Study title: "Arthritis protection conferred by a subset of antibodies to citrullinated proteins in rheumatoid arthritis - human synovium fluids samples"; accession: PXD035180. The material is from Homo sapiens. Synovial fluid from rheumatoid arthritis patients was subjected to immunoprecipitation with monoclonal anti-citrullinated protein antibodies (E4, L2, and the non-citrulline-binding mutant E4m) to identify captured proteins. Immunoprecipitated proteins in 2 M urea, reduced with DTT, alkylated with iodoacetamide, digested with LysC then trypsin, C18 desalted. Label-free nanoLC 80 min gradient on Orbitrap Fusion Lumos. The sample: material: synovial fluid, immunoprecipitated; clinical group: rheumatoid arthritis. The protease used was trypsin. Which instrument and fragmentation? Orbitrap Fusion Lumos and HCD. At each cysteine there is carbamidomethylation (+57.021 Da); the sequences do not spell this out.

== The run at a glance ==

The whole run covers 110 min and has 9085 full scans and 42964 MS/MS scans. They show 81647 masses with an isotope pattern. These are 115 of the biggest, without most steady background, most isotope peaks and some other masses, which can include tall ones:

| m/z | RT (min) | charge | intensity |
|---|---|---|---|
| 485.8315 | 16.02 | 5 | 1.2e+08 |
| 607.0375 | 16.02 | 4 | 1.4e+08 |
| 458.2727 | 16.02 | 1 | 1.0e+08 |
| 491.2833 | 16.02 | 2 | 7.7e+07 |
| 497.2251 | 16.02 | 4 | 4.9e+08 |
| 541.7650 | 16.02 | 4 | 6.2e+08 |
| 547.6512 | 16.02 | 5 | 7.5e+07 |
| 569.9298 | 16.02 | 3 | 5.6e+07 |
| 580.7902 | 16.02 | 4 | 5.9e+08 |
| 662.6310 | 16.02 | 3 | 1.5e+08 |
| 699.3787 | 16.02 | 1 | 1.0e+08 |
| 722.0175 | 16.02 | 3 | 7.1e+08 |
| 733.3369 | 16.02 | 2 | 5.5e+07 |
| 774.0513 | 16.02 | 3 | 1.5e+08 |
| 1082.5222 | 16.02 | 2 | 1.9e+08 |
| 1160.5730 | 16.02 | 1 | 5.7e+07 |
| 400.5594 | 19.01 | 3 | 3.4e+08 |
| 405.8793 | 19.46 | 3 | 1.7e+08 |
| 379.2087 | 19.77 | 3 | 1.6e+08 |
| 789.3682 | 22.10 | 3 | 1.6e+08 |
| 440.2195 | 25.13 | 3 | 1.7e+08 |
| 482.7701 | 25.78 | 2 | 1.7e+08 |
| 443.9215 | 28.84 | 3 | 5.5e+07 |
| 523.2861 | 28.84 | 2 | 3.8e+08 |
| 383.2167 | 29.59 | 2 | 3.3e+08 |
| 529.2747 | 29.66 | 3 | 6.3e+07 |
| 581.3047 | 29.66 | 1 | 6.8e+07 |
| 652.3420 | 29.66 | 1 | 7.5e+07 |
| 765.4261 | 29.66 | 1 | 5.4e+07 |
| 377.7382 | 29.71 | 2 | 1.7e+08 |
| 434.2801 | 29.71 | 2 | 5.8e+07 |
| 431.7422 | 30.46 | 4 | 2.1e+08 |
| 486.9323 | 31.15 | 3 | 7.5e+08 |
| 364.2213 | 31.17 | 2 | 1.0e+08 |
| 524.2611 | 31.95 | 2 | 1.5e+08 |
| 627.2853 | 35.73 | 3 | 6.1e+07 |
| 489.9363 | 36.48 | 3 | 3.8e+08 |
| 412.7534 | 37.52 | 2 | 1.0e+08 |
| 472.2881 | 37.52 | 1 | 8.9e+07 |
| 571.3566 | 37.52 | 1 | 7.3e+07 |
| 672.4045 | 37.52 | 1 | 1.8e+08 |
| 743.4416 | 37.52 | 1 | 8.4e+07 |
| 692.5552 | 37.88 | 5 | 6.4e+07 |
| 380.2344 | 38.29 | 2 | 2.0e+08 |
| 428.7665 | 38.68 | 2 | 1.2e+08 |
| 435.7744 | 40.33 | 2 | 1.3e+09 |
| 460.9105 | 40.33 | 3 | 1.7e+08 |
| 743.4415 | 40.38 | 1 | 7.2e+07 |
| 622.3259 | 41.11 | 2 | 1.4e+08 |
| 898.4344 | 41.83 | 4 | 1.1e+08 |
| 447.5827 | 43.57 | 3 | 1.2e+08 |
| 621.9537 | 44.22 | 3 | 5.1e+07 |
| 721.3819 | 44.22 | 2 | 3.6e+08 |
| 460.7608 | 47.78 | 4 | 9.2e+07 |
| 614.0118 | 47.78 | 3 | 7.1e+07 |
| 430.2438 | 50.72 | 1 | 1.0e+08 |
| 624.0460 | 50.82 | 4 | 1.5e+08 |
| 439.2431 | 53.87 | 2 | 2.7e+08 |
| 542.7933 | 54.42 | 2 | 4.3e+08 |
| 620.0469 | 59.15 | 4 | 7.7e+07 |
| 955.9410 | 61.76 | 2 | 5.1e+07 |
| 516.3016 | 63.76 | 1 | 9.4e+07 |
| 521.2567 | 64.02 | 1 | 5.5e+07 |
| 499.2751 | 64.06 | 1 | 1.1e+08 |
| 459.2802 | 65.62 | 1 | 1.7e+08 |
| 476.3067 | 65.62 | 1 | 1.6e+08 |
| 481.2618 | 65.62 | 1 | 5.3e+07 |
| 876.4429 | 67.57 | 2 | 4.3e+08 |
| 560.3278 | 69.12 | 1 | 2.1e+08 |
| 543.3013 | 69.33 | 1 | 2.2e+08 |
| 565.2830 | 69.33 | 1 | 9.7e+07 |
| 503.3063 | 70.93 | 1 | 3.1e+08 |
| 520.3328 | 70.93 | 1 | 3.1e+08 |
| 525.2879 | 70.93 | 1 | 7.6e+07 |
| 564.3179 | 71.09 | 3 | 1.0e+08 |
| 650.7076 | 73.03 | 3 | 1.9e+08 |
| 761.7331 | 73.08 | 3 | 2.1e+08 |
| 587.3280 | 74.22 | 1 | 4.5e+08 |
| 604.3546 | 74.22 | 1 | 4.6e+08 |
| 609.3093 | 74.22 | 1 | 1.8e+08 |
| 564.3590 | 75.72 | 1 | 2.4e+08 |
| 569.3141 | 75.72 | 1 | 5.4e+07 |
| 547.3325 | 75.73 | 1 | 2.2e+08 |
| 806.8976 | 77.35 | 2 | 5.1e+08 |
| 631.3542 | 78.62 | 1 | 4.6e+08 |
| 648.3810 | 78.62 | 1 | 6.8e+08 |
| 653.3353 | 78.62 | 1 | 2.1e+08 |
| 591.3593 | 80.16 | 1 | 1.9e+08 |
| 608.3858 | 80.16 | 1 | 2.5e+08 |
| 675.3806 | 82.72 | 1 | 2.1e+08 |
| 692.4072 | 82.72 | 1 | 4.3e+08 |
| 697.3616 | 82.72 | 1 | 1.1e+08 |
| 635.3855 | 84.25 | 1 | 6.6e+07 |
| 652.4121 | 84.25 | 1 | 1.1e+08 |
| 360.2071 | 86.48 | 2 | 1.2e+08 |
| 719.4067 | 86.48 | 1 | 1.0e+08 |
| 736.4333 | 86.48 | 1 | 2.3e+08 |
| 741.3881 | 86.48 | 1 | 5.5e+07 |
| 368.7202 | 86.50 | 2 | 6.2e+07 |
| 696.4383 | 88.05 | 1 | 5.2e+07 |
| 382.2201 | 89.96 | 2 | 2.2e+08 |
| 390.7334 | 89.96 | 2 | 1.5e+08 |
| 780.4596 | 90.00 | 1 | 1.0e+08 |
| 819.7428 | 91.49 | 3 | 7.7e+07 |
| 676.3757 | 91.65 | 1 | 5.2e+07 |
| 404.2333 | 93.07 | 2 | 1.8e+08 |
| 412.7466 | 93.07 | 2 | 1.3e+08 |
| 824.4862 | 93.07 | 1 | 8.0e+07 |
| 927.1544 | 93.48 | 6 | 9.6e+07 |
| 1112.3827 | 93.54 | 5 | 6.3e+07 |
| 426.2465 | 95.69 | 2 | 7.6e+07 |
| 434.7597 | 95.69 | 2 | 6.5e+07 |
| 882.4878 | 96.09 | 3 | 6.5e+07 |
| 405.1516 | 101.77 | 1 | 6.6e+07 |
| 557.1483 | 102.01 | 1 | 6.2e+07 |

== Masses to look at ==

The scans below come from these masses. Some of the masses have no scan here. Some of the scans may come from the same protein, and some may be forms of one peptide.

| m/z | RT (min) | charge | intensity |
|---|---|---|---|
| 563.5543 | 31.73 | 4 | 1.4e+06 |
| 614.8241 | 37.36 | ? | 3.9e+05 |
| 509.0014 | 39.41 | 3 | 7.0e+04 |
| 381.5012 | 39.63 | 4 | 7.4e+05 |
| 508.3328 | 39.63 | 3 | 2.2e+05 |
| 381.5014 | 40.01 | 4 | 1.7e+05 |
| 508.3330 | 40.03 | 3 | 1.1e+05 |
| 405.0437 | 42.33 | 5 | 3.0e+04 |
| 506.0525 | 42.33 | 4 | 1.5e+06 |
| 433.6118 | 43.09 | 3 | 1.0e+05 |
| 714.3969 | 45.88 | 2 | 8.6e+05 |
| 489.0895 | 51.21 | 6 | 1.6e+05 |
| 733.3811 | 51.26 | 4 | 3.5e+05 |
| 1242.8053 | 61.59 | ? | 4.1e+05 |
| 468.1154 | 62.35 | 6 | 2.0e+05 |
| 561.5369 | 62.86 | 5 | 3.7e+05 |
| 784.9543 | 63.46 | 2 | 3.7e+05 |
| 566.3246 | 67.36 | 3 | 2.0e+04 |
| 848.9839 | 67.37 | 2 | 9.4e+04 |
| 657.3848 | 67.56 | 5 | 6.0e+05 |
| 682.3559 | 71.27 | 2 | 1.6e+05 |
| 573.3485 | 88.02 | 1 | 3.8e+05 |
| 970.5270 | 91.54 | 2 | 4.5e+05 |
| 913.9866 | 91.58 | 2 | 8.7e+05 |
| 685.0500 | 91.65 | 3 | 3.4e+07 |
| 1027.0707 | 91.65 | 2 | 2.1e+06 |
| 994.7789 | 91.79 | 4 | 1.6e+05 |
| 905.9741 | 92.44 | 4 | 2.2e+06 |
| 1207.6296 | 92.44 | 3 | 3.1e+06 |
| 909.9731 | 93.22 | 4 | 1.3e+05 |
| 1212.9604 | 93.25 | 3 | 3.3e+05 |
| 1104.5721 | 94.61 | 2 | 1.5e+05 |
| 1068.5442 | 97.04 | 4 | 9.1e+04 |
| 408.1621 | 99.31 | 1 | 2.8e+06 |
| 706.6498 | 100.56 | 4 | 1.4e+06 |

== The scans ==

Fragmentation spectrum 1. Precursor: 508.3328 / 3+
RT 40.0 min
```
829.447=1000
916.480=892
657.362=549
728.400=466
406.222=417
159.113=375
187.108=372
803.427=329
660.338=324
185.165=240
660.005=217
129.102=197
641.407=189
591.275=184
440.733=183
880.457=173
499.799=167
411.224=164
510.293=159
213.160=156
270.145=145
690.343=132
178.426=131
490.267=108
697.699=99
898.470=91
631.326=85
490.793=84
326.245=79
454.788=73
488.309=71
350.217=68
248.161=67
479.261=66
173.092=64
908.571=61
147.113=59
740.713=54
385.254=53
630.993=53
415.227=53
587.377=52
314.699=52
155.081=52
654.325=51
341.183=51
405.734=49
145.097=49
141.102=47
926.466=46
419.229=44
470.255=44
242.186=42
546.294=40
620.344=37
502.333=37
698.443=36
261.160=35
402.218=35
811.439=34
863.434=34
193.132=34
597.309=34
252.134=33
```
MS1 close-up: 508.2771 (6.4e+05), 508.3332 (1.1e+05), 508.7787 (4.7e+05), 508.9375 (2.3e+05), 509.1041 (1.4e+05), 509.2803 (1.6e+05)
Interpretation: LKFIIPSPKRPVK - 0.90
From: Apolipoprotein B-100 (APOB, P04114)
Peak identities: y1-H2O 129.102, y1 147.113, b2 242.186, y8 2+ 454.788, y11 2+ 641.407, y8 908.571

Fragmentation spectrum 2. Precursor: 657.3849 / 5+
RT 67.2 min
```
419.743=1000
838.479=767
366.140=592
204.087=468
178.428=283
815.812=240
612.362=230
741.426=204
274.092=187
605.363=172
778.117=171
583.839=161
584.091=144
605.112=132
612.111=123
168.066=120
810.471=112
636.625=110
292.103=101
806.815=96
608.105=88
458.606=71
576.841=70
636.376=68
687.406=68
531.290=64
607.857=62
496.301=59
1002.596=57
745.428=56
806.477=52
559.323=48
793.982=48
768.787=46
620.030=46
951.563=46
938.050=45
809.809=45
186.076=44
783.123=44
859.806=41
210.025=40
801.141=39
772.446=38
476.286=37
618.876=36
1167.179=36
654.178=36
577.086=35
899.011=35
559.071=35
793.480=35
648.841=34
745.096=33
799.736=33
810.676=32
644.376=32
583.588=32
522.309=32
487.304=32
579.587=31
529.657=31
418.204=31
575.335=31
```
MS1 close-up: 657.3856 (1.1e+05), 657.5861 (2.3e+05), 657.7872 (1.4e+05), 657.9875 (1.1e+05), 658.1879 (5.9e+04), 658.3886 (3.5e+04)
Interpretation: RPVKLLSGGNTLHLVSTTKTEVIPPLIENR - 0.90
From: Apolipoprotein B-100 (APOB, P04114)
Peak identities: y3 418.204, y7 2+ 419.743, b13 3+ 458.606, y8 2+ 476.286, b14 3+ 496.301, y4 531.290, b12 2+ 618.876, y5 644.376, b13 2+ 687.406, y6 741.426, b21 3+ 745.096, b21 3+ isotope 745.428, b22 3+ 778.117, b15 2+ 793.480, b15 2+ isotope 793.982, b23 3+ 815.812, y7 838.479, y16 2+ 899.011, b18 2+ 938.050, y8 951.563

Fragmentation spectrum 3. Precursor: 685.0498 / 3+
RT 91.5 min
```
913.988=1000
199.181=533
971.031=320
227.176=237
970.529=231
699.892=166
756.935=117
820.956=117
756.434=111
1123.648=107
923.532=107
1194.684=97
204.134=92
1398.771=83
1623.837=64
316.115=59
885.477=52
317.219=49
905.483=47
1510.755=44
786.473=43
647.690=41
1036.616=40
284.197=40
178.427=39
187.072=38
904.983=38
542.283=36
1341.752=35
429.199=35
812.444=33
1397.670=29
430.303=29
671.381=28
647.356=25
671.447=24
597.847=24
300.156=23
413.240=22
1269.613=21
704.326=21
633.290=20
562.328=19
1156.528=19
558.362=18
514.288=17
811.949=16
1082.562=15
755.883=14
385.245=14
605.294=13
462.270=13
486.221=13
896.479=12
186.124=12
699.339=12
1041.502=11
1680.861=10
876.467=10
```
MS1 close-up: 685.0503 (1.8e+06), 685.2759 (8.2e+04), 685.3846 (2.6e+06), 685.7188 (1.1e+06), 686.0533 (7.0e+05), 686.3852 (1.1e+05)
Interpretation: ILGEELGFASLHDLQLLGK - 0.99
From: Apolipoprotein B-100 (APOB, P04114)
Peak identities: y2-H2O 186.124, int. GE 187.072, a2 199.181, y2 204.134, b2 227.176, b3 284.197, int. LGE 300.156, int. GEE 316.115, y3 317.219, a4 385.245, b4 413.240, int. LGEE 429.199, y4 430.303, y8 2+ 462.270, a5 514.288, b5 542.283, y5 558.362, y10 2+ 562.328, y11 2+ 597.847, y18 3+ 647.356, y18 3+ isotope 647.690, y12 2+ 671.381, y6 671.447, y13 2+ 699.892, y14 2+ 756.434, y14 2+ isotope 756.935, y7 786.473, y15-H2O 2+ 811.949, y15-NH3 2+ 812.444, y15 2+ 820.956, y16-H2O 2+ 876.467, y16 2+ 885.477, y17-H2O 2+ 904.983, y17-NH3 2+ 905.483, y17 2+ 913.988, y8 923.532, y18 2+ 970.529, y18 2+ isotope 971.031, y9 1036.616, y10 1123.648, y11 1194.684, y12 1341.752, y13 1398.771, b15 1623.837

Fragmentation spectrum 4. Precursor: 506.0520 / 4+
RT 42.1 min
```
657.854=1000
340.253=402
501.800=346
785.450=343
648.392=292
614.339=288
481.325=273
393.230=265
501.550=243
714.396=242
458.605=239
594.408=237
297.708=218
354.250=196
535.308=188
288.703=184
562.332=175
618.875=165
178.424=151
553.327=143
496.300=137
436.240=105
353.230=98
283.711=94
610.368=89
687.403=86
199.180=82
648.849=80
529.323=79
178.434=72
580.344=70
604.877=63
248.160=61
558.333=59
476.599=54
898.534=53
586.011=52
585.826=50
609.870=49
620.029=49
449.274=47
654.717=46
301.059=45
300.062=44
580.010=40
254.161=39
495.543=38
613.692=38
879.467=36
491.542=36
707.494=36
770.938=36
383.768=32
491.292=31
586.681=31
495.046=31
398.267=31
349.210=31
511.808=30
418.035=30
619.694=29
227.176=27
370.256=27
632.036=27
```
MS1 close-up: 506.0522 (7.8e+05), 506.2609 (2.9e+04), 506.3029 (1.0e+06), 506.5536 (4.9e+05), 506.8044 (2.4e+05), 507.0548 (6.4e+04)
Against scan 2, the neutral mass is about 1261.71 Da lighter. Shared peaks include that scan's b12 2+, b13 2+, b13 3+ and b14 3+.
Interpretation: RPVKLLSGGNTLHLVSTTK - 0.99
From: Apolipoprotein B-100 (APOB, P04114)
Peak identities: int. LL-CO 199.180, int. LL 227.176, y2 248.160, b2 254.161, b5-H2O 2+ 288.703, b5 2+ 297.708, y3 349.210, b3 353.230, b6 2+ 354.250, y7 2+ 393.230, y4 436.240, b13 3+ 458.605, y14 3+ 476.599, b4 481.325, y9-H2O 2+ 491.292, b14 3+ 496.300, precursor-H2O 4+ 501.550, precursor-NH3 4+ 501.800, b10 2+ 511.808, b15 3+ 529.323, y5 535.308, b11-H2O 2+ 553.327, b16 3+ 558.333, b11 2+ 562.332, y11 2+ 585.826, b5 594.408, b12-H2O 2+ 609.870, b12-NH3 2+ 610.368, y12 2+ 614.339, b12 2+ 618.875, y6 648.392, y13-H2O 2+ 648.849, y13 2+ 657.854, b13 2+ 687.403, b6 707.494, y14 2+ 714.396, y15 2+ 770.938, y7 785.450, y8 898.534

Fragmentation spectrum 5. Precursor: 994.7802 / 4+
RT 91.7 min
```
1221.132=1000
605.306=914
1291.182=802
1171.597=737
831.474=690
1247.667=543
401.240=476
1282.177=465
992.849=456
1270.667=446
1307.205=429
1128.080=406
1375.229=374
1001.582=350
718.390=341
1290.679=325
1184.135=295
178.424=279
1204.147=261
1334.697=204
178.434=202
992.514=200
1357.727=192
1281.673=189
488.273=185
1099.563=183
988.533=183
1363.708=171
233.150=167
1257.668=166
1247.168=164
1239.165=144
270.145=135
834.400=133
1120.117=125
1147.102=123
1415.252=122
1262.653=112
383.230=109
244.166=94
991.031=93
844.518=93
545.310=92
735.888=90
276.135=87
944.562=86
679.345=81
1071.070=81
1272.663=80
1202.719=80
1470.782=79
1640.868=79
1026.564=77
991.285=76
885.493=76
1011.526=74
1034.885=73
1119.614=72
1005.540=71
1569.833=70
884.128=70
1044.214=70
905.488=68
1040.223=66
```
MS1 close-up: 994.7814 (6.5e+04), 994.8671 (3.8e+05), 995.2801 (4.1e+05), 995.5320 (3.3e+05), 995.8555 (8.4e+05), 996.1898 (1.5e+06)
Interpretation: AGVKLEVANM[Oxidation]QAELVAKPSVSVEFVTNM[Oxidation]GIIIPDFAR - 0.90
From: Apolipoprotein B-100 (APOB, P04114)
Peak identities: y5 605.306, b13 2+ 679.345, y6 718.390, b14 2+ 735.888, y7 831.474, b26 3+ 905.488, y8 944.562, b28 3+ 992.514, b28 3+ isotope 992.849, y9 1001.582, b29 3+ 1011.526, b20 2+ 1026.564, b22 2+ 1119.614, b22 2+ isotope 1120.117, b23 2+ 1184.135, y22 2+ 1204.147, b24 2+ 1257.668, y11 1262.653, b25 2+ 1307.205, b26 2+ 1357.727, y12 1363.708, b15 1569.833, b16 1640.868

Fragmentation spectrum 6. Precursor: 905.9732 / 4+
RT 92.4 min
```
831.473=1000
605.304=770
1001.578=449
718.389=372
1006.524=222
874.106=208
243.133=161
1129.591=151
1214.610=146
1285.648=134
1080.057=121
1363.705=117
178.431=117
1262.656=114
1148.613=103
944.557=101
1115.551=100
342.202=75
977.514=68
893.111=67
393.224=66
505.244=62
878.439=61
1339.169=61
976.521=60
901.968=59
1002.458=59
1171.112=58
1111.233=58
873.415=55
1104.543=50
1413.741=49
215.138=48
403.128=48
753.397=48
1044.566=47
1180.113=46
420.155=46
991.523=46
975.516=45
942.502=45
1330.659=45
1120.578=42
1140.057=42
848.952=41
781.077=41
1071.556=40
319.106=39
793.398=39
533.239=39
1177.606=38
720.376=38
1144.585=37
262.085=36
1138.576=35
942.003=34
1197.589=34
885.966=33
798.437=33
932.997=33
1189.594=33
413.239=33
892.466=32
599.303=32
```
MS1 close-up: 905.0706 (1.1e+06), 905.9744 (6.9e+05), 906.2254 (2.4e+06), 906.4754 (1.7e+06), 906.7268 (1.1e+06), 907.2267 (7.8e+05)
Compared with scan 5, the neutral mass is about 355.23 Da lighter. Shared peaks include that scan's y5, y6, y7, y8, y9, y11 and y12. Shifted by that mass, divided by the ion's charge: that scan's b15 to 1214.610 (b11 here), b16 to 1285.648 (b12 here), b20 2+ to 848.952 (b16 2+ here), b22 2+ to 942.003 (b18 2+ here), b23 2+ to 1006.524 (b19 2+ here).
Interpretation: LEVANM[Oxidation]QAELVAKPSVSVEFVTNM[Oxidation]GIIIPDFAR - 0.99
From: Apolipoprotein B-100 (APOB, P04114)
Peak identities: a2 215.138, b2 243.133, int. NM[Oxidation] 262.085, int. NM[Oxidation]G 319.106, b3 342.202, y3 393.224, b4 413.239, int. TNM[Oxidation]G 420.155, int. PSVSVE 599.303, y5 605.304, y6 718.389, y7 831.473, b16 2+ 848.952, b8 873.415, b17 2+ 892.466, b18-H2O 2+ 932.997, b18 2+ 942.003, b18 2+ isotope 942.502, y8 944.557, y9 1001.578, b9 1002.458, b19 2+ 1006.524, b20 2+ 1080.057, b10 1115.551, b21-H2O 2+ 1120.578, b21 2+ 1129.591, y10 1148.613, b22-H2O 2+ 1171.112, b22 2+ 1180.113, b11-NH3 1197.589, b11 1214.610, y11 1262.656, b12 1285.648, b25-NH3 2+ 1330.659, b25 2+ 1339.169, y12 1363.705, b13 1413.741

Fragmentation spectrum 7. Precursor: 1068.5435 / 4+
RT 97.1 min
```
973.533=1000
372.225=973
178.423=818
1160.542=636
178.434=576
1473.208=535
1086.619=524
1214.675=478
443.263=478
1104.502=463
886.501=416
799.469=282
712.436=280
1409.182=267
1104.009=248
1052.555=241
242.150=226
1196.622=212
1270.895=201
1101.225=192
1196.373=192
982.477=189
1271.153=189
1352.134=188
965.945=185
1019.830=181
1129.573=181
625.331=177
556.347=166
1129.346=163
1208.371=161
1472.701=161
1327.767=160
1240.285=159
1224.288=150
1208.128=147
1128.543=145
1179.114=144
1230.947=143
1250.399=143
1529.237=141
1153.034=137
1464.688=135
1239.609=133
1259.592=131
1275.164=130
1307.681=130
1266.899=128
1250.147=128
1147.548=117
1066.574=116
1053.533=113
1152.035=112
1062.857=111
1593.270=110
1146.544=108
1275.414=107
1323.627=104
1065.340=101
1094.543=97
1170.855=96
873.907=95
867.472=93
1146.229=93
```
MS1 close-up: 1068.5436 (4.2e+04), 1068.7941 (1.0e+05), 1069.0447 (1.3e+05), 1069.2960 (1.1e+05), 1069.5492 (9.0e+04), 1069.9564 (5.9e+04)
Interpretation: GSKNDFFLHYIFM[Oxidation]ENAFELPTGAGLQLQISSSGVIAPGAK - 0.90
From: Apolipoprotein B-100 (APOB, P04114)
Peak identities: int. LQ 242.150, y4 372.225, y5 443.263, y6 556.347, y8 712.436, y9 799.469, y10 886.501, b16 2+ 965.945, y11 973.533, b27 3+ 1019.830, y12 1086.619, b18 2+ 1104.009, b18 2+ isotope 1104.502, b19-NH3 2+ 1152.035, b19 2+ 1160.542, y13 1214.675, b21 2+ 1259.592, b23 2+ 1323.627, y14 1327.767, b24 2+ 1352.134, b26 2+ 1472.701, b26 2+ isotope 1473.208, b27 2+ 1529.237, b28 2+ 1593.270

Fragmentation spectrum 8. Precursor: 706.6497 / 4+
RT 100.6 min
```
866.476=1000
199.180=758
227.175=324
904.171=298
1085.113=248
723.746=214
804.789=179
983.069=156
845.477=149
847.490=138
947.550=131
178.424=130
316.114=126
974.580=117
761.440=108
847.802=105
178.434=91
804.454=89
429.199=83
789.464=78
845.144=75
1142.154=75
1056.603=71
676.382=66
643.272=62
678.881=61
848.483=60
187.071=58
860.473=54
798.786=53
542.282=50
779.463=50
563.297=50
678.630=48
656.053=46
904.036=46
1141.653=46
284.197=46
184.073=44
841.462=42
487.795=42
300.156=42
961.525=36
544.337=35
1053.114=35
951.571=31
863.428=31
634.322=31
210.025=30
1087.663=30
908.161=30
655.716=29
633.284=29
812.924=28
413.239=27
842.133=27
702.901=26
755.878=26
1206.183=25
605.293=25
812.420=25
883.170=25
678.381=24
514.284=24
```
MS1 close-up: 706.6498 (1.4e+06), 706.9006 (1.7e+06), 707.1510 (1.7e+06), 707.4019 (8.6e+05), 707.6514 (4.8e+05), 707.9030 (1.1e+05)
Compared with scan 3, the neutral mass is about 770.44 Da heavier. The peaks in common include scan 3's b2, b3, b4 and b5. Moved by the same mass, divided by the ion's charge: scan 3's y2 to 974.580 (y9 here), y3 to 1087.663 (y10 here), y8 2+ to 847.490 (y15 2+ here), y10 2+ to 947.550 (y17 2+ here), y11 2+ to 983.069 (y18 2+ here).
Interpretation: ILGEELGFASLHDLQLLGKLLLM[Oxidation]GAR - 0.99
From: Apolipoprotein B-100 (APOB, P04114)
Peak identities: int. GE 187.071, a2 199.180, b2 227.175, b3 284.197, int. LGE 300.156, int. GEE 316.114, b4 413.239, int. LGEE 429.199, y9 2+ 487.795, a5 514.284, b5 542.282, y10 2+ 544.337, y5 563.297, y18 3+ 655.716, y18 3+ isotope 656.053, y6 676.382, y25 4+ 678.381, y25 4+ isotope 678.630, y25 4+ 2nd isotope 678.881, y20 3+ 723.746, y21 3+ 761.440, y7 789.464, y22 3+ 804.454, y22 3+ isotope 804.789, b15 2+ 812.420, b15 2+ isotope 812.924, y15 2+ 847.490, y24 3+ 866.476, y16 2+ 904.036, y25 3+ 904.171, y17 2+ 947.550, y9 974.580, y18 2+ 983.069, y20-CH4SO 2+ 1053.114, y19 2+ 1056.603, y20 2+ 1085.113, y10 1087.663, y21 2+ 1141.653, y21 2+ isotope 1142.154, y22 2+ 1206.183

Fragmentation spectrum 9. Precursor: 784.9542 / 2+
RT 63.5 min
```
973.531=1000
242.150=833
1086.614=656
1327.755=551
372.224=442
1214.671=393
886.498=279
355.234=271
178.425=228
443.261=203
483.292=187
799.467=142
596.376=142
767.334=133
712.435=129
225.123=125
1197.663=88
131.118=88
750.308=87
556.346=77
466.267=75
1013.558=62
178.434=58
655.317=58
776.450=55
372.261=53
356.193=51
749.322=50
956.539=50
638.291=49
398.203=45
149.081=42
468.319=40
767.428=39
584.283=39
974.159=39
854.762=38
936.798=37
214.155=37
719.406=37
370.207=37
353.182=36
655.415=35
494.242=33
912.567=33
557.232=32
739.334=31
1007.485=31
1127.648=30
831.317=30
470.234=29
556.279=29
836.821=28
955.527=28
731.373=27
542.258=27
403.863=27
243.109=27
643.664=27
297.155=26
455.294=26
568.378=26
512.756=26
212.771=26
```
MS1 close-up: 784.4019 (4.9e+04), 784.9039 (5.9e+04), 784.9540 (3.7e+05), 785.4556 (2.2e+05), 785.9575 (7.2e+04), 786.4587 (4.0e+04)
Relative to scan 7, this peptide measures about 2702.25 Da lighter. The peaks in common include scan 7's y6, y8, y9, y10, y11, y12, y13 and y14.
Interpretation: LQLQISSSGVIAPGAK - 0.99
From: Apolipoprotein B-100 (APOB, P04114)
Peak identities: a2 214.155, b2-NH3 225.123, b2 242.150, int. APGA 297.155, b3 355.234, int. QLQ 370.207, y4 372.224, y5 443.261, a4 455.294, b4-NH3 466.267, b4 483.292, y6 556.346, a5 568.378, b5 596.376, y7 655.415, y8 712.435, y15-H2O 2+ 719.406, y9 799.467, y10 886.498, y11-H2O 955.527, y11 973.531, b10 1013.558, y12 1086.614, y13 1214.671, y14 1327.755

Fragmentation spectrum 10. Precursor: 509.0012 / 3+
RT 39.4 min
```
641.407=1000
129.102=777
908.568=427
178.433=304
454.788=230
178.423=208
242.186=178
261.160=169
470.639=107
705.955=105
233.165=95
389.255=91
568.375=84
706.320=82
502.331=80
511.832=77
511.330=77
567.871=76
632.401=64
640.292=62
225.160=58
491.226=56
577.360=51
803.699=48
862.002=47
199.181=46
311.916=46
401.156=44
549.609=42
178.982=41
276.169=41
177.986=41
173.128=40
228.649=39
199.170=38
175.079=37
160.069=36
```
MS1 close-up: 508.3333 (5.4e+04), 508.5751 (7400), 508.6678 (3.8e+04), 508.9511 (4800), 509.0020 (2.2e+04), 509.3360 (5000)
Interpretation: LKFIIPSPKRPVK with an M+2 precursor - 0.90
From: Apolipoprotein B-100 (APOB, P04114)
Peak identities: y1-H2O 129.102, b2-NH3 225.160, int. FI-CO 233.165, b2 242.186, int. FI 261.160, int. KF 276.169, b3 389.255, y8 2+ 454.788, y12 3+ 470.639, y9 2+ 511.330, y9 2+ isotope 511.832, y10 2+ 567.871, y10 2+ isotope 568.375, y11-H2O 2+ 632.401, y11 2+ 641.407, y8 908.568

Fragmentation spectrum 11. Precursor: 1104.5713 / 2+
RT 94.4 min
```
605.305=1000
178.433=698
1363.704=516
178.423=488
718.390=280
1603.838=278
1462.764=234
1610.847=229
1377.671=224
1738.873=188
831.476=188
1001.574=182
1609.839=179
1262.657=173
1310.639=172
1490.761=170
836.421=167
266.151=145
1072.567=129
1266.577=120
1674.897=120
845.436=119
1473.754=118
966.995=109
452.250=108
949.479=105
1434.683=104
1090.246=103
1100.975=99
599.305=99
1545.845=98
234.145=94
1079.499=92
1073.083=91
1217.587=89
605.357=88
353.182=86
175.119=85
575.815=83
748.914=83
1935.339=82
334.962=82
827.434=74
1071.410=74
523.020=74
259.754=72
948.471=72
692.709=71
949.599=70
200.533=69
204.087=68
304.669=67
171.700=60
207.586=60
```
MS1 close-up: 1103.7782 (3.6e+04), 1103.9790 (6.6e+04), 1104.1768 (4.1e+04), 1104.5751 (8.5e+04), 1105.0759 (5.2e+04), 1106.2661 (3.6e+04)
Compared with scan 6, the neutral mass is about 1412.74 Da lighter. The peaks in common include scan 6's y5, y6, y7, y9, y11 and y12.
Interpretation: PSVSVEFVTNM[Oxidation]GIIIPDFAR - 0.99
From: Apolipoprotein B-100 (APOB, P04114)
Peak identities: y1 175.119, b3-H2O 266.151, b4-H2O 353.182, b5-H2O 452.250, b6 599.305, y5 605.305, y6 718.390, b8-H2O 827.434, y7 831.476, b8 845.436, y9 1001.574, precursor-CH4SO 2+ 1072.567, y11 1262.657, y12 1363.704, b13 1377.671, y13 1462.764, b14 1490.761, y14-CH4SO 1545.845, b15 1603.838, y14 1609.839, y14 isotope 1610.847, y15 1738.873

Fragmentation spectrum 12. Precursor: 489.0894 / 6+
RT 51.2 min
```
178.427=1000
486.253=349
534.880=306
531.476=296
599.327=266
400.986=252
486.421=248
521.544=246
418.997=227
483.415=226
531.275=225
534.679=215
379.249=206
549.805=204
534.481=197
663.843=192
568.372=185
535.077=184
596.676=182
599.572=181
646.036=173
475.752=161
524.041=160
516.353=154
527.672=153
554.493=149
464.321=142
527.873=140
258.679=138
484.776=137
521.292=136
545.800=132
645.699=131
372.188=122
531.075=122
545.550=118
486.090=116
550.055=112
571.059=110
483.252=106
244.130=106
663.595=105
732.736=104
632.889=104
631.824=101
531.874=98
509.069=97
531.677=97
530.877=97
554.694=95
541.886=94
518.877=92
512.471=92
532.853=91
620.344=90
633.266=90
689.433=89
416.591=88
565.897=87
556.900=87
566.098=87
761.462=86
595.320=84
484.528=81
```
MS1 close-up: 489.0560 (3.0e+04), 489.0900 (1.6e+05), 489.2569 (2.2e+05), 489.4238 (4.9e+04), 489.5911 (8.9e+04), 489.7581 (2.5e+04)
Interpretation: SGVQM[Oxidation]NTNFFHESGLEAHVALKAGKLK - 0.99
From: Apolipoprotein B-100 (APOB, P04114)
Peak identities: b3 244.130, y5 2+ 258.679, b4 372.188, y11 3+ 379.249, y9 2+ 464.321, precursor-H2O 6+ 486.090, precursor-NH3 6+ 486.253, precursor-NH3 6+ isotope 486.421, y5 516.353, y10 2+ 532.853, y11 2+ 568.372, y17 3+ 596.676, y12 2+ 632.889, b6 633.266, y18 3+ 645.699, y18 3+ isotope 646.036, y13 2+ 689.433, y20 3+ 732.736, y15 2+ 761.462

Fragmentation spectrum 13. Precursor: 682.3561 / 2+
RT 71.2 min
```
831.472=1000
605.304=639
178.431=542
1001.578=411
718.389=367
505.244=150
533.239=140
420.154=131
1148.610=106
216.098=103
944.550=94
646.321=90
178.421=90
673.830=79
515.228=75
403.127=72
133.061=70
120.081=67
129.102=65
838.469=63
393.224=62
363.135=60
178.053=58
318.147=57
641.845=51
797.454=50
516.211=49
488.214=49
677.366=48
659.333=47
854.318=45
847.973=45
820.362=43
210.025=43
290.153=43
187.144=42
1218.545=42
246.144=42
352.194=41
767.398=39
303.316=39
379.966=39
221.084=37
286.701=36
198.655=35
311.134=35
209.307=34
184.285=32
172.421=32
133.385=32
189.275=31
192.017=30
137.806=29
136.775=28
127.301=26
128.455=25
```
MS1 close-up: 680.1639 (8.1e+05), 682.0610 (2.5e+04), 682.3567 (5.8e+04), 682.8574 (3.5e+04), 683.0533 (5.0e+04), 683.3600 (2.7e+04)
Compared with scan 11, the neutral mass is about 844.43 Da lighter. Recurring here: scan 11's y5, y6, y7 and y9. Shifted by that mass: that scan's b13 to 533.239 (b5 here), b14 to 646.321 (b6 here).
Interpretation: TNM[Oxidation]GIIIPDFAR - 0.99
From: Apolipoprotein B-100 (APOB, P04114)
Peak identities: F immonium 120.081, b2 216.098, int. M[Oxidation]GI 318.147, b3 363.135, y3 393.224, b4-NH3 403.127, b4 420.154, a5 505.244, b5-H2O 515.228, b5-NH3 516.211, b5 533.239, y5 605.304, b6 646.321, y6 718.389, y7 831.472, y8 944.550, y9 1001.578, y10 1148.610

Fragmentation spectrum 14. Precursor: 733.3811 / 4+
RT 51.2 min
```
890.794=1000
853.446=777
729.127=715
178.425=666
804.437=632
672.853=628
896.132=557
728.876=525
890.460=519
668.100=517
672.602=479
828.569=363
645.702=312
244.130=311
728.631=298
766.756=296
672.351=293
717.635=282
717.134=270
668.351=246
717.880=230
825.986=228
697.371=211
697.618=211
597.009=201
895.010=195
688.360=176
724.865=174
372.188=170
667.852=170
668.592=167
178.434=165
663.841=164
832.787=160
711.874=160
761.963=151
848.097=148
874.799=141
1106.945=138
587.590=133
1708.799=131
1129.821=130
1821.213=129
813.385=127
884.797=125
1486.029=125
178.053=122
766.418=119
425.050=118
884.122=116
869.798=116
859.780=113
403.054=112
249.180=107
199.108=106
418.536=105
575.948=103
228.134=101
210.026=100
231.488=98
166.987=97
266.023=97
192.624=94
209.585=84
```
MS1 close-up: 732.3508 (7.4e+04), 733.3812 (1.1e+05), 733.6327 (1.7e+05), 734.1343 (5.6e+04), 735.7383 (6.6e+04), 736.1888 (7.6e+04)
Interpretation: SGVQM[Oxidation]NTNFFHESGLEAHVALKAGKLK with an M+1 precursor - 0.60
From: Apolipoprotein B-100 (APOB, P04114), if the peptide is right
Peak identities: b3 244.130, b4 372.188, y18 3+ 645.702, y24 4+ 672.351, y24 4+ isotope 672.602, y24 4+ 2nd isotope 672.853, precursor-CH4SO 4+ 717.134, precursor-H2O 4+ 728.631, precursor-NH3 4+ 728.876, precursor-NH3 4+ isotope 729.127, y21 3+ 766.418, y21 3+ isotope 766.756, y22 3+ 804.437, y16 2+ 825.986, y8 828.569, y23 3+ 853.446, y24 3+ 896.132

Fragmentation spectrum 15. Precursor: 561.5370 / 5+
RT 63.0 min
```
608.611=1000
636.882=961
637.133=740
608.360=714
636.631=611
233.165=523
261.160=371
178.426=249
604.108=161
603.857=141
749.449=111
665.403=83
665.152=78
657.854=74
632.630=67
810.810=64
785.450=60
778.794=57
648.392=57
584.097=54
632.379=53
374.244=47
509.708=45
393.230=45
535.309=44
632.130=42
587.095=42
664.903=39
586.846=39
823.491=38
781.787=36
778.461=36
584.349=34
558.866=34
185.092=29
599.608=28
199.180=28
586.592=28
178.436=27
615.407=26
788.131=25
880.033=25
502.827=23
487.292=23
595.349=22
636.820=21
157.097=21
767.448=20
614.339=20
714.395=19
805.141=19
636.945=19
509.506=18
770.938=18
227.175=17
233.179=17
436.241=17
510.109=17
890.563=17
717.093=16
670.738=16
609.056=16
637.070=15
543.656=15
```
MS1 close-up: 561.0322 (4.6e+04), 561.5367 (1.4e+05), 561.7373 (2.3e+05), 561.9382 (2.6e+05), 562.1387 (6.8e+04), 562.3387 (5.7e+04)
Relative to scan 4, the neutral mass is about 782.47 Da heavier. Recurring here: that scan's y5, y6, y7, y7 2+, y12 2+, y13 2+, y14 2+ and y15 2+.
Interpretation: FIIPSPKRPVKLLSGGNTLHLVSTTK - 0.99
From: Apolipoprotein B-100 (APOB, P04114)
Peak identities: a2 233.165, b2 261.160, b3 374.244, y7 2+ 393.230, y4 436.241, y24 5+ 509.506, y24 5+ isotope 509.708, y5 535.309, y12 2+ 614.339, y6 648.392, y13 2+ 657.854, y14 2+ 714.395, y20 3+ 717.093, y21 3+ 749.449, y7-H2O 767.448, y15 2+ 770.938, y22 3+ 778.461, y22 3+ isotope 778.794, y7 785.450, y23 3+ 810.810

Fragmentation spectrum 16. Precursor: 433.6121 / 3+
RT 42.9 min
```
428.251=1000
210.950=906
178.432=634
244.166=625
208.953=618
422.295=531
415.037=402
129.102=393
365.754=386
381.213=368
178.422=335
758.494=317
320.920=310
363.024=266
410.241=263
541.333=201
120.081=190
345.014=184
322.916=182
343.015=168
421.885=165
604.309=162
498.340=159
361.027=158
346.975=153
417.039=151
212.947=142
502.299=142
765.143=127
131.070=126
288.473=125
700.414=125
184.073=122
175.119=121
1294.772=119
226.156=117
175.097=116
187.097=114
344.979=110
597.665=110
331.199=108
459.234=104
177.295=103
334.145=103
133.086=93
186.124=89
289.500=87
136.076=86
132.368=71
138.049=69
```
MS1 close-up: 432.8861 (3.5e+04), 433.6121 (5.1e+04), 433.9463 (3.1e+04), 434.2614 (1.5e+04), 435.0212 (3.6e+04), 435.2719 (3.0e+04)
Interpretation: AGKLKFIIPSPK - 0.90
From: Apolipoprotein B-100 (APOB, P04114)
Peak identities: b3-H2O 2+ 120.081, y1-H2O 129.102, y2-H2O 226.156, y2 244.166, y3 331.199, y4-H2O 410.241, y4 428.251, b5 498.340, y5 541.333, b7 758.494

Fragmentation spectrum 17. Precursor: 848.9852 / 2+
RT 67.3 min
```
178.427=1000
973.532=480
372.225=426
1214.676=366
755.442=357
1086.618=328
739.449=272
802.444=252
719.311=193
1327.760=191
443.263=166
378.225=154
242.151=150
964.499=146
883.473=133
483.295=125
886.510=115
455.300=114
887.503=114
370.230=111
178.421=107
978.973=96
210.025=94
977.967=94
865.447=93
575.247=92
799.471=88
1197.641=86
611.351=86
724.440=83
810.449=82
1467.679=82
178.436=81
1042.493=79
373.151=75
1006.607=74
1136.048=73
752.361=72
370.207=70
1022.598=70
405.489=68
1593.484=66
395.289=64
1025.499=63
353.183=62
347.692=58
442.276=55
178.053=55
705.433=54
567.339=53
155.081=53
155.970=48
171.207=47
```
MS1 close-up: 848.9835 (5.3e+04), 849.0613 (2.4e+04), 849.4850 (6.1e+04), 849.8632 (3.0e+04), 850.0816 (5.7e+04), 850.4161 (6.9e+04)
Against scan 9, the neutral mass is about 128.06 Da heavier. Recurring here: that scan's y4, y5, y9, y10, y11, y12, y13 and y14. Moved by the same mass: scan 9's b2 to 370.207 (b4 here), b3 to 483.295 (b5 here), b4 to 611.351 (b6 here), b5 to 724.440 (b7 here).
Interpretation: AGLQLQISSSGVIAPGAK - 0.99
From: Apolipoprotein B-100 (APOB, P04114)
Peak identities: b3 242.151, b4-NH3 353.183, b4 370.207, y4 372.225, y5 443.263, a5 455.300, b5 483.295, b6 611.351, b7 724.440, y9 799.471, y10 886.510, y11 973.532, y12 1086.618, y13-NH3 1197.641, y13 1214.676, y14 1327.760

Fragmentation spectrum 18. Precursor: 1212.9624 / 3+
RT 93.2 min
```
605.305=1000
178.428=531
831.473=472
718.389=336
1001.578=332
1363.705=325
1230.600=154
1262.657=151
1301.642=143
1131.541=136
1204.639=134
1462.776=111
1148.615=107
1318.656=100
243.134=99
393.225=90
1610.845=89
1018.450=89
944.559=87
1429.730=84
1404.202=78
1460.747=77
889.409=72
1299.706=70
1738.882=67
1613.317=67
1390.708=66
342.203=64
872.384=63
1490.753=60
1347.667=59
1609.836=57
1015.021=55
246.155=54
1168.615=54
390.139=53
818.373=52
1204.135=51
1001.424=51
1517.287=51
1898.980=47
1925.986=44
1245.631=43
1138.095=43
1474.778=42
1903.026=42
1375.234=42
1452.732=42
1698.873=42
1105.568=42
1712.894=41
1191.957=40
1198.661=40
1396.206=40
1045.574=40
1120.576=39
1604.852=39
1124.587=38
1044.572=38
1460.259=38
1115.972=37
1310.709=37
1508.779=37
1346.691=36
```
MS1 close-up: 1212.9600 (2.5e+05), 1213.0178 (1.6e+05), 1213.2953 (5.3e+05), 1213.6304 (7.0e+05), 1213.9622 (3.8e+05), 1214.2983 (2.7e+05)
Against scan 6, this peptide measures about 16.00 Da heavier. The peaks in common include scan 6's y5, y6, y7, y8, y9, y10, y11 and y12. Moved by the same mass: that scan's b8 to 889.409, b9 to 1018.450, b10 to 1131.541, b11 to 1230.600, b12 to 1301.642.
Interpretation: LEVANM[Dioxidation]QAELVAKPSVSVEFVTNM[Oxidation]GIIIPDFAR - 0.85
From: Apolipoprotein B-100 (APOB, P04114)
Peak identities: b2 243.134, y2 246.155, b3 342.203, y3 393.225, y5 605.305, y6 718.389, b7 818.373, y7 831.473, b8-NH3 872.384, b8 889.409, y8 944.559, b9-NH3 1001.424, y9 1001.578, b9 1018.450, b10 1131.541, y10 1148.615, y21 2+ 1168.615, y11-CH4SO 1198.661, y22 2+ 1204.135, y22 2+ isotope 1204.639, b11 1230.600, y11-NH3 1245.631, y11 1262.657, y12-CH4SO 1299.706, b12 1301.642, b24 2+ 1318.656, y12-NH3 1346.691, y12 1363.705, b13 1429.730, b27 2+ 1460.259, y13 1462.776, b14-H2O 1508.779, y14 1609.836, y14 isotope 1610.845, b16 1712.894, y15 1738.882, b18 1898.980

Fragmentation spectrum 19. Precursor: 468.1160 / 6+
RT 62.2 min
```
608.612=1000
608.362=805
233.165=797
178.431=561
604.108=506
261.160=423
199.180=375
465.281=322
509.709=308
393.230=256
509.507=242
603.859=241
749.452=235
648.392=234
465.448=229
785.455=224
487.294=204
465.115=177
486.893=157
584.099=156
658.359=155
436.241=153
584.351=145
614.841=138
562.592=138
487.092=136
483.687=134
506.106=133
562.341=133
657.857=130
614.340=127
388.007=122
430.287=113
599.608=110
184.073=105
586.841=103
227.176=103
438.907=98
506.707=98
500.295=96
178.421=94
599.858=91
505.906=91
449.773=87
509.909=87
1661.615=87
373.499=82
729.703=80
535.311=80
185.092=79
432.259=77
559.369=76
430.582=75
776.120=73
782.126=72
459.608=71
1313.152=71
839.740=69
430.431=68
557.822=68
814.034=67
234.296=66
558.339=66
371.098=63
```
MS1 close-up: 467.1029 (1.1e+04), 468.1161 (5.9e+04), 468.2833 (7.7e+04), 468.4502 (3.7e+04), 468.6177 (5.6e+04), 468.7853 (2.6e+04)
Same neutral mass as scan 15, at another charge. The peaks in common include scan 15's y4, y5, y6, y7, y7 2+, y12 2+, y13 2+ and y21 3+.
Interpretation: FIIPSPKRPVKLLSGGNTLHLVSTTK - 0.90
From: Apolipoprotein B-100 (APOB, P04114)
Peak identities: a2 233.165, b2 261.160, y7 2+ 393.230, y4 436.241, y13 3+ 438.907, y8 2+ 449.773, precursor-H2O 6+ 465.115, precursor-NH3 6+ 465.281, precursor-NH3 6+ isotope 465.448, y9 2+ 500.295, y5 535.311, y12 2+ 614.340, y12 2+ isotope 614.841, y6 648.392, y13 2+ 657.857, y13 2+ isotope 658.359, y21 3+ 749.452, y7 785.455

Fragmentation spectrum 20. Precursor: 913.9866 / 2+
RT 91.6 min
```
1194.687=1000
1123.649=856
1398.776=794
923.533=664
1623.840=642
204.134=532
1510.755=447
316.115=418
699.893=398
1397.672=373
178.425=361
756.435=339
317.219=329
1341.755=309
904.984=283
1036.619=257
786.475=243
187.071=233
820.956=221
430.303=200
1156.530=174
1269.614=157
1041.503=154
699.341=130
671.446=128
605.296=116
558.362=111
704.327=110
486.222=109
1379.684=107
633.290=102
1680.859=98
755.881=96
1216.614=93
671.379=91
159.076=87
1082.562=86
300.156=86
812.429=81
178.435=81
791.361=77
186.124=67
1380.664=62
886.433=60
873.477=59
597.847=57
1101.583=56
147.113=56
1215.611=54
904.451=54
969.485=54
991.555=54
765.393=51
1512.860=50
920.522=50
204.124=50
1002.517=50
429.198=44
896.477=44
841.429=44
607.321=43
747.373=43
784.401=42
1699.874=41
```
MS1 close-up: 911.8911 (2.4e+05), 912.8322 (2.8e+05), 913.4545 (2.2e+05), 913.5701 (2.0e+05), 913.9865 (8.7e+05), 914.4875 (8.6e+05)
Against scan 3, this peptide measures about 226.17 Da lighter. Recurring here: scan 3's y11, y11 2+, y12, y12 2+, y13, y13 2+, y14 2+ and y15 2+. Shifted by that mass: scan 3's b4 to 187.071 (b2 here), b5 to 316.115 (b3 here), b15 to 1397.672 (b13 here).
Interpretation: GEELGFASLHDLQLLGK - 0.99
From: Apolipoprotein B-100 (APOB, P04114)
Peak identities: y1 147.113, a2 159.076, y2-H2O 186.124, b2 187.071, y2 204.134, int. ELG 300.156, b3 316.115, y3 317.219, b4 429.198, y4 430.303, b5 486.222, y5 558.362, y11 2+ 597.847, a6 605.296, b6 633.290, y12 2+ 671.379, y6 671.446, b13 2+ 699.341, y13 2+ 699.893, b7 704.327, b14-NH3 2+ 747.373, b14 2+ 755.881, y14 2+ 756.435, y7 786.475, b8 791.361, b15 2+ 812.429, y15 2+ 820.956, b9-H2O 886.433, b9 904.451, precursor-H2O 2+ 904.984, y8 923.533, y9 1036.619, b10 1041.503, y10 1123.649, b11 1156.530, y11 1194.687, b12 1269.614, y12 1341.755, b13 1397.672, y13 1398.776, b14 1510.755, b15 1623.840, b16 1680.859

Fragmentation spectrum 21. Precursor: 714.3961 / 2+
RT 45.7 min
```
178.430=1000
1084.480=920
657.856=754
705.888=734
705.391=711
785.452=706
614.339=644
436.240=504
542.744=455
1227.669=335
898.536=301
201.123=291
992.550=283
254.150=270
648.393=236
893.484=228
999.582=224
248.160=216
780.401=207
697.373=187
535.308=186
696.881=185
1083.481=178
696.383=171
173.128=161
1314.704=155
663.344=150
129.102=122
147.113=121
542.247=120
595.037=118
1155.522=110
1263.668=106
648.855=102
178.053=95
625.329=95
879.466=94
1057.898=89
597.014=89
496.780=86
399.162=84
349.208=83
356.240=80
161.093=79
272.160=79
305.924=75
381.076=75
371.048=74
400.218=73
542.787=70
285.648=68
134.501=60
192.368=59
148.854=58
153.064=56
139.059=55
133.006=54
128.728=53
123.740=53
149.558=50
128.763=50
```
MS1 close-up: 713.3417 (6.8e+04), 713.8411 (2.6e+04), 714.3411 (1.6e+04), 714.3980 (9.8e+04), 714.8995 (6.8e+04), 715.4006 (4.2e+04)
Compared with scan 4, the neutral mass is about 593.40 Da lighter. Recurring here: scan 4's y3, y4, y5, y6, y7, y8, y12 2+ and y13 2+.
Interpretation: LSGGNTLHLVSTTK - 0.99
From: Apolipoprotein B-100 (APOB, P04114)
Peak identities: y1-H2O 129.102, y1 147.113, a2 173.128, b2 201.123, y2 248.160, y3 349.208, y4 436.240, b10 2+ 496.780, y5 535.308, y12 2+ 614.339, b7-H2O 625.329, y6 648.393, y13-H2O 2+ 648.855, y13 2+ 657.856, precursor-H2O 2+ 705.391, precursor-NH3 2+ 705.888, b8 780.401, y7 785.452, b9 893.484, y8 898.536, b10 992.550, y9 999.582, y12 1227.669, b13-H2O 1263.668, y13 1314.704

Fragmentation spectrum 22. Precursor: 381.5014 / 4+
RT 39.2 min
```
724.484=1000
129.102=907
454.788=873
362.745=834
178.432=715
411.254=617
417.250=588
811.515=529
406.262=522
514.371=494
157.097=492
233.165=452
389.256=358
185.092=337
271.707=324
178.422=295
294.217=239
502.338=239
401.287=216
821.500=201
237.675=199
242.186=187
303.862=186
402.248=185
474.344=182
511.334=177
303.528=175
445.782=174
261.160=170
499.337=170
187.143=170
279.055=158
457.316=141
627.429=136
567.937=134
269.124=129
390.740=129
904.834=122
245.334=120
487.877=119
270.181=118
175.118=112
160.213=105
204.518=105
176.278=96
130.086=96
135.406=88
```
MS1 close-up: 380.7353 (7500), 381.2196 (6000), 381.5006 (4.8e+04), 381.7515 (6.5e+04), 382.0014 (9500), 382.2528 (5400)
Interpretation: LKFIIPSPKRPVK - 0.99
From: Apolipoprotein B-100 (APOB, P04114)
Peak identities: y1-H2O 129.102, y1-NH3 130.086, b2 242.186, y8 3+ 303.528, y8 3+ isotope 303.862, y6 2+ 362.745, b3 389.256, y7 2+ 406.262, y8-H2O 2+ 445.782, y8 2+ 454.788, a4 474.344, y4 499.337, b4 502.338, y9 2+ 511.334, y5 627.429, y6 724.484, y7 811.515

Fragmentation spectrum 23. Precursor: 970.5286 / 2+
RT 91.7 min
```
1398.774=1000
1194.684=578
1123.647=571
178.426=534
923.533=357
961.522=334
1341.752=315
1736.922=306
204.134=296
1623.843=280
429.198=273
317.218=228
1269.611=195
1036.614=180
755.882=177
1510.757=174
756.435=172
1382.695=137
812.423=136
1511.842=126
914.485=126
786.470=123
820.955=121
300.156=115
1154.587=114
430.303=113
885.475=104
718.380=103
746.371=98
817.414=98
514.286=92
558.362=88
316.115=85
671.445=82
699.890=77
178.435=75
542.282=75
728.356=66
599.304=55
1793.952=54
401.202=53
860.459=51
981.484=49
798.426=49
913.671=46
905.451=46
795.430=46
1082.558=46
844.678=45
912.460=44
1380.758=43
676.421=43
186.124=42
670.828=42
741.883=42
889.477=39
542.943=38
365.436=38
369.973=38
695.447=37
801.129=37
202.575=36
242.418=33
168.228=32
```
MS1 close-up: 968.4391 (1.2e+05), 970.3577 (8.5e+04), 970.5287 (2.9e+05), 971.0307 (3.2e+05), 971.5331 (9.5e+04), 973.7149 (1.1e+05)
Relative to scan 20, this peptide measures about 113.08 Da heavier. The peaks in common include scan 20's y9, y10, y11, y12, y13, y13 2+, y14 2+ and y15 2+. Moved by the same mass: that scan's b2 to 300.156 (b3 here), b3 to 429.198 (b4 here), b4 to 542.282 (b5 here), b5 to 599.304 (b6 here), b6 to 746.371 (b7 here).
Interpretation: LGEELGFASLHDLQLLGK - 0.99
From: Apolipoprotein B-100 (APOB, P04114)
Peak identities: y2-H2O 186.124, y2 204.134, b3 300.156, int. GEE 316.115, y3 317.218, a4 401.202, b4 429.198, y4 430.303, a5 514.286, b5 542.282, y5 558.362, b6 599.304, y6 671.445, y13 2+ 699.890, a7 718.380, b7-H2O 728.356, b7 746.371, b14 2+ 755.882, y14 2+ 756.435, y7 786.470, b15 2+ 812.423, b8 817.414, y15 2+ 820.955, b16-NH3 2+ 860.459, y16 2+ 885.475, y8 923.533, precursor-H2O 2+ 961.522, y9 1036.614, y10 1123.647, b11 1154.587, y11 1194.684, b12 1269.611, y12 1341.752, y13-H2O 1380.758, b13 1382.695, y13 1398.774, b14 1510.757, b15 1623.843, b16 1736.922, b17 1793.952

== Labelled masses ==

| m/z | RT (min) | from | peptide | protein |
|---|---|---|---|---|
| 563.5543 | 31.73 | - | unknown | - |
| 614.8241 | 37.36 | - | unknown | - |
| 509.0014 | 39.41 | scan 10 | LKFIIPSPKRPVK with an M+2 precursor | APOB |
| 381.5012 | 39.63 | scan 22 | LKFIIPSPKRPVK | APOB |
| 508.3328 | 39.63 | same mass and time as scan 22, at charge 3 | LKFIIPSPKRPVK | APOB |
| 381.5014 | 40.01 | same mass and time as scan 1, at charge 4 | LKFIIPSPKRPVK | APOB |
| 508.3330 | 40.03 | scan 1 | LKFIIPSPKRPVK | APOB |
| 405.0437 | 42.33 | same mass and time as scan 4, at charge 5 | RPVKLLSGGNTLHLVSTTK | APOB |
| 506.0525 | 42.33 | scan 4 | RPVKLLSGGNTLHLVSTTK | APOB |
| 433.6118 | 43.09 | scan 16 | AGKLKFIIPSPK | APOB |
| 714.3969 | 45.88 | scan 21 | LSGGNTLHLVSTTK | APOB |
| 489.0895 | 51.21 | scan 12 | SGVQM[Oxidation]NTNFFHESGLEAHVALKAGKLK | APOB |
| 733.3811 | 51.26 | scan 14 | SGVQM[Oxidation]NTNFFHESGLEAHVALKAGKLK with an M+1 precursor (uncertain) | APOB, if the peptide is right |
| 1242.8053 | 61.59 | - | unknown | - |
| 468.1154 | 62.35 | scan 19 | FIIPSPKRPVKLLSGGNTLHLVSTTK | APOB |
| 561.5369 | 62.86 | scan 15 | FIIPSPKRPVKLLSGGNTLHLVSTTK | APOB |
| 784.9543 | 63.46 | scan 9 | LQLQISSSGVIAPGAK | APOB |
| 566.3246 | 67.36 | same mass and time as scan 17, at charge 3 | AGLQLQISSSGVIAPGAK | APOB |
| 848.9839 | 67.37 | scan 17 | AGLQLQISSSGVIAPGAK | APOB |
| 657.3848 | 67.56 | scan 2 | RPVKLLSGGNTLHLVSTTKTEVIPPLIENR | APOB |
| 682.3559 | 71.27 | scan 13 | TNM[Oxidation]GIIIPDFAR | APOB |
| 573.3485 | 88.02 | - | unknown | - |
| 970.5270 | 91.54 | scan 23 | LGEELGFASLHDLQLLGK | APOB |
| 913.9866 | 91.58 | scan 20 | GEELGFASLHDLQLLGK | APOB |
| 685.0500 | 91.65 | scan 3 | ILGEELGFASLHDLQLLGK | APOB |
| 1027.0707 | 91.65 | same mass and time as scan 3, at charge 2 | ILGEELGFASLHDLQLLGK | APOB |
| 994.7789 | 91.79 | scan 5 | AGVKLEVANM[Oxidation]QAELVAKPSVSVEFVTNM[Oxidation]GIIIPDFAR | APOB |
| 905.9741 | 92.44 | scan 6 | LEVANM[Oxidation]QAELVAKPSVSVEFVTNM[Oxidation]GIIIPDFAR | APOB |
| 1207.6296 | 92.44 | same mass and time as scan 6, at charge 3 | LEVANM[Oxidation]QAELVAKPSVSVEFVTNM[Oxidation]GIIIPDFAR | APOB |
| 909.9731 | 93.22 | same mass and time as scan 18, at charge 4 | LEVANM[Dioxidation]QAELVAKPSVSVEFVTNM[Oxidation]GIIIPDFAR | APOB |
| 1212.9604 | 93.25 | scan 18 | LEVANM[Dioxidation]QAELVAKPSVSVEFVTNM[Oxidation]GIIIPDFAR | APOB |
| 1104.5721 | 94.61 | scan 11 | PSVSVEFVTNM[Oxidation]GIIIPDFAR | APOB |
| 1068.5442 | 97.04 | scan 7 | GSKNDFFLHYIFM[Oxidation]ENAFELPTGAGLQLQISSSGVIAPGAK | APOB |
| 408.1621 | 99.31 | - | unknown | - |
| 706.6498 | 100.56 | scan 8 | ILGEELGFASLHDLQLLGKLLLM[Oxidation]GAR | APOB |

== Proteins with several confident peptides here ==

- Scans 1, 2, 3, 4, 5, 6, 7, 8, 9, 10, 11, 12, 13, 15, 16, 17, 18, 19, 20, 21, 22 and 23: 18 peptides of Apolipoprotein B-100 (APOB, P04114). These scans cover residues 779-804 and 820-960 of its 4563 residues. Scan 14 may belong here too.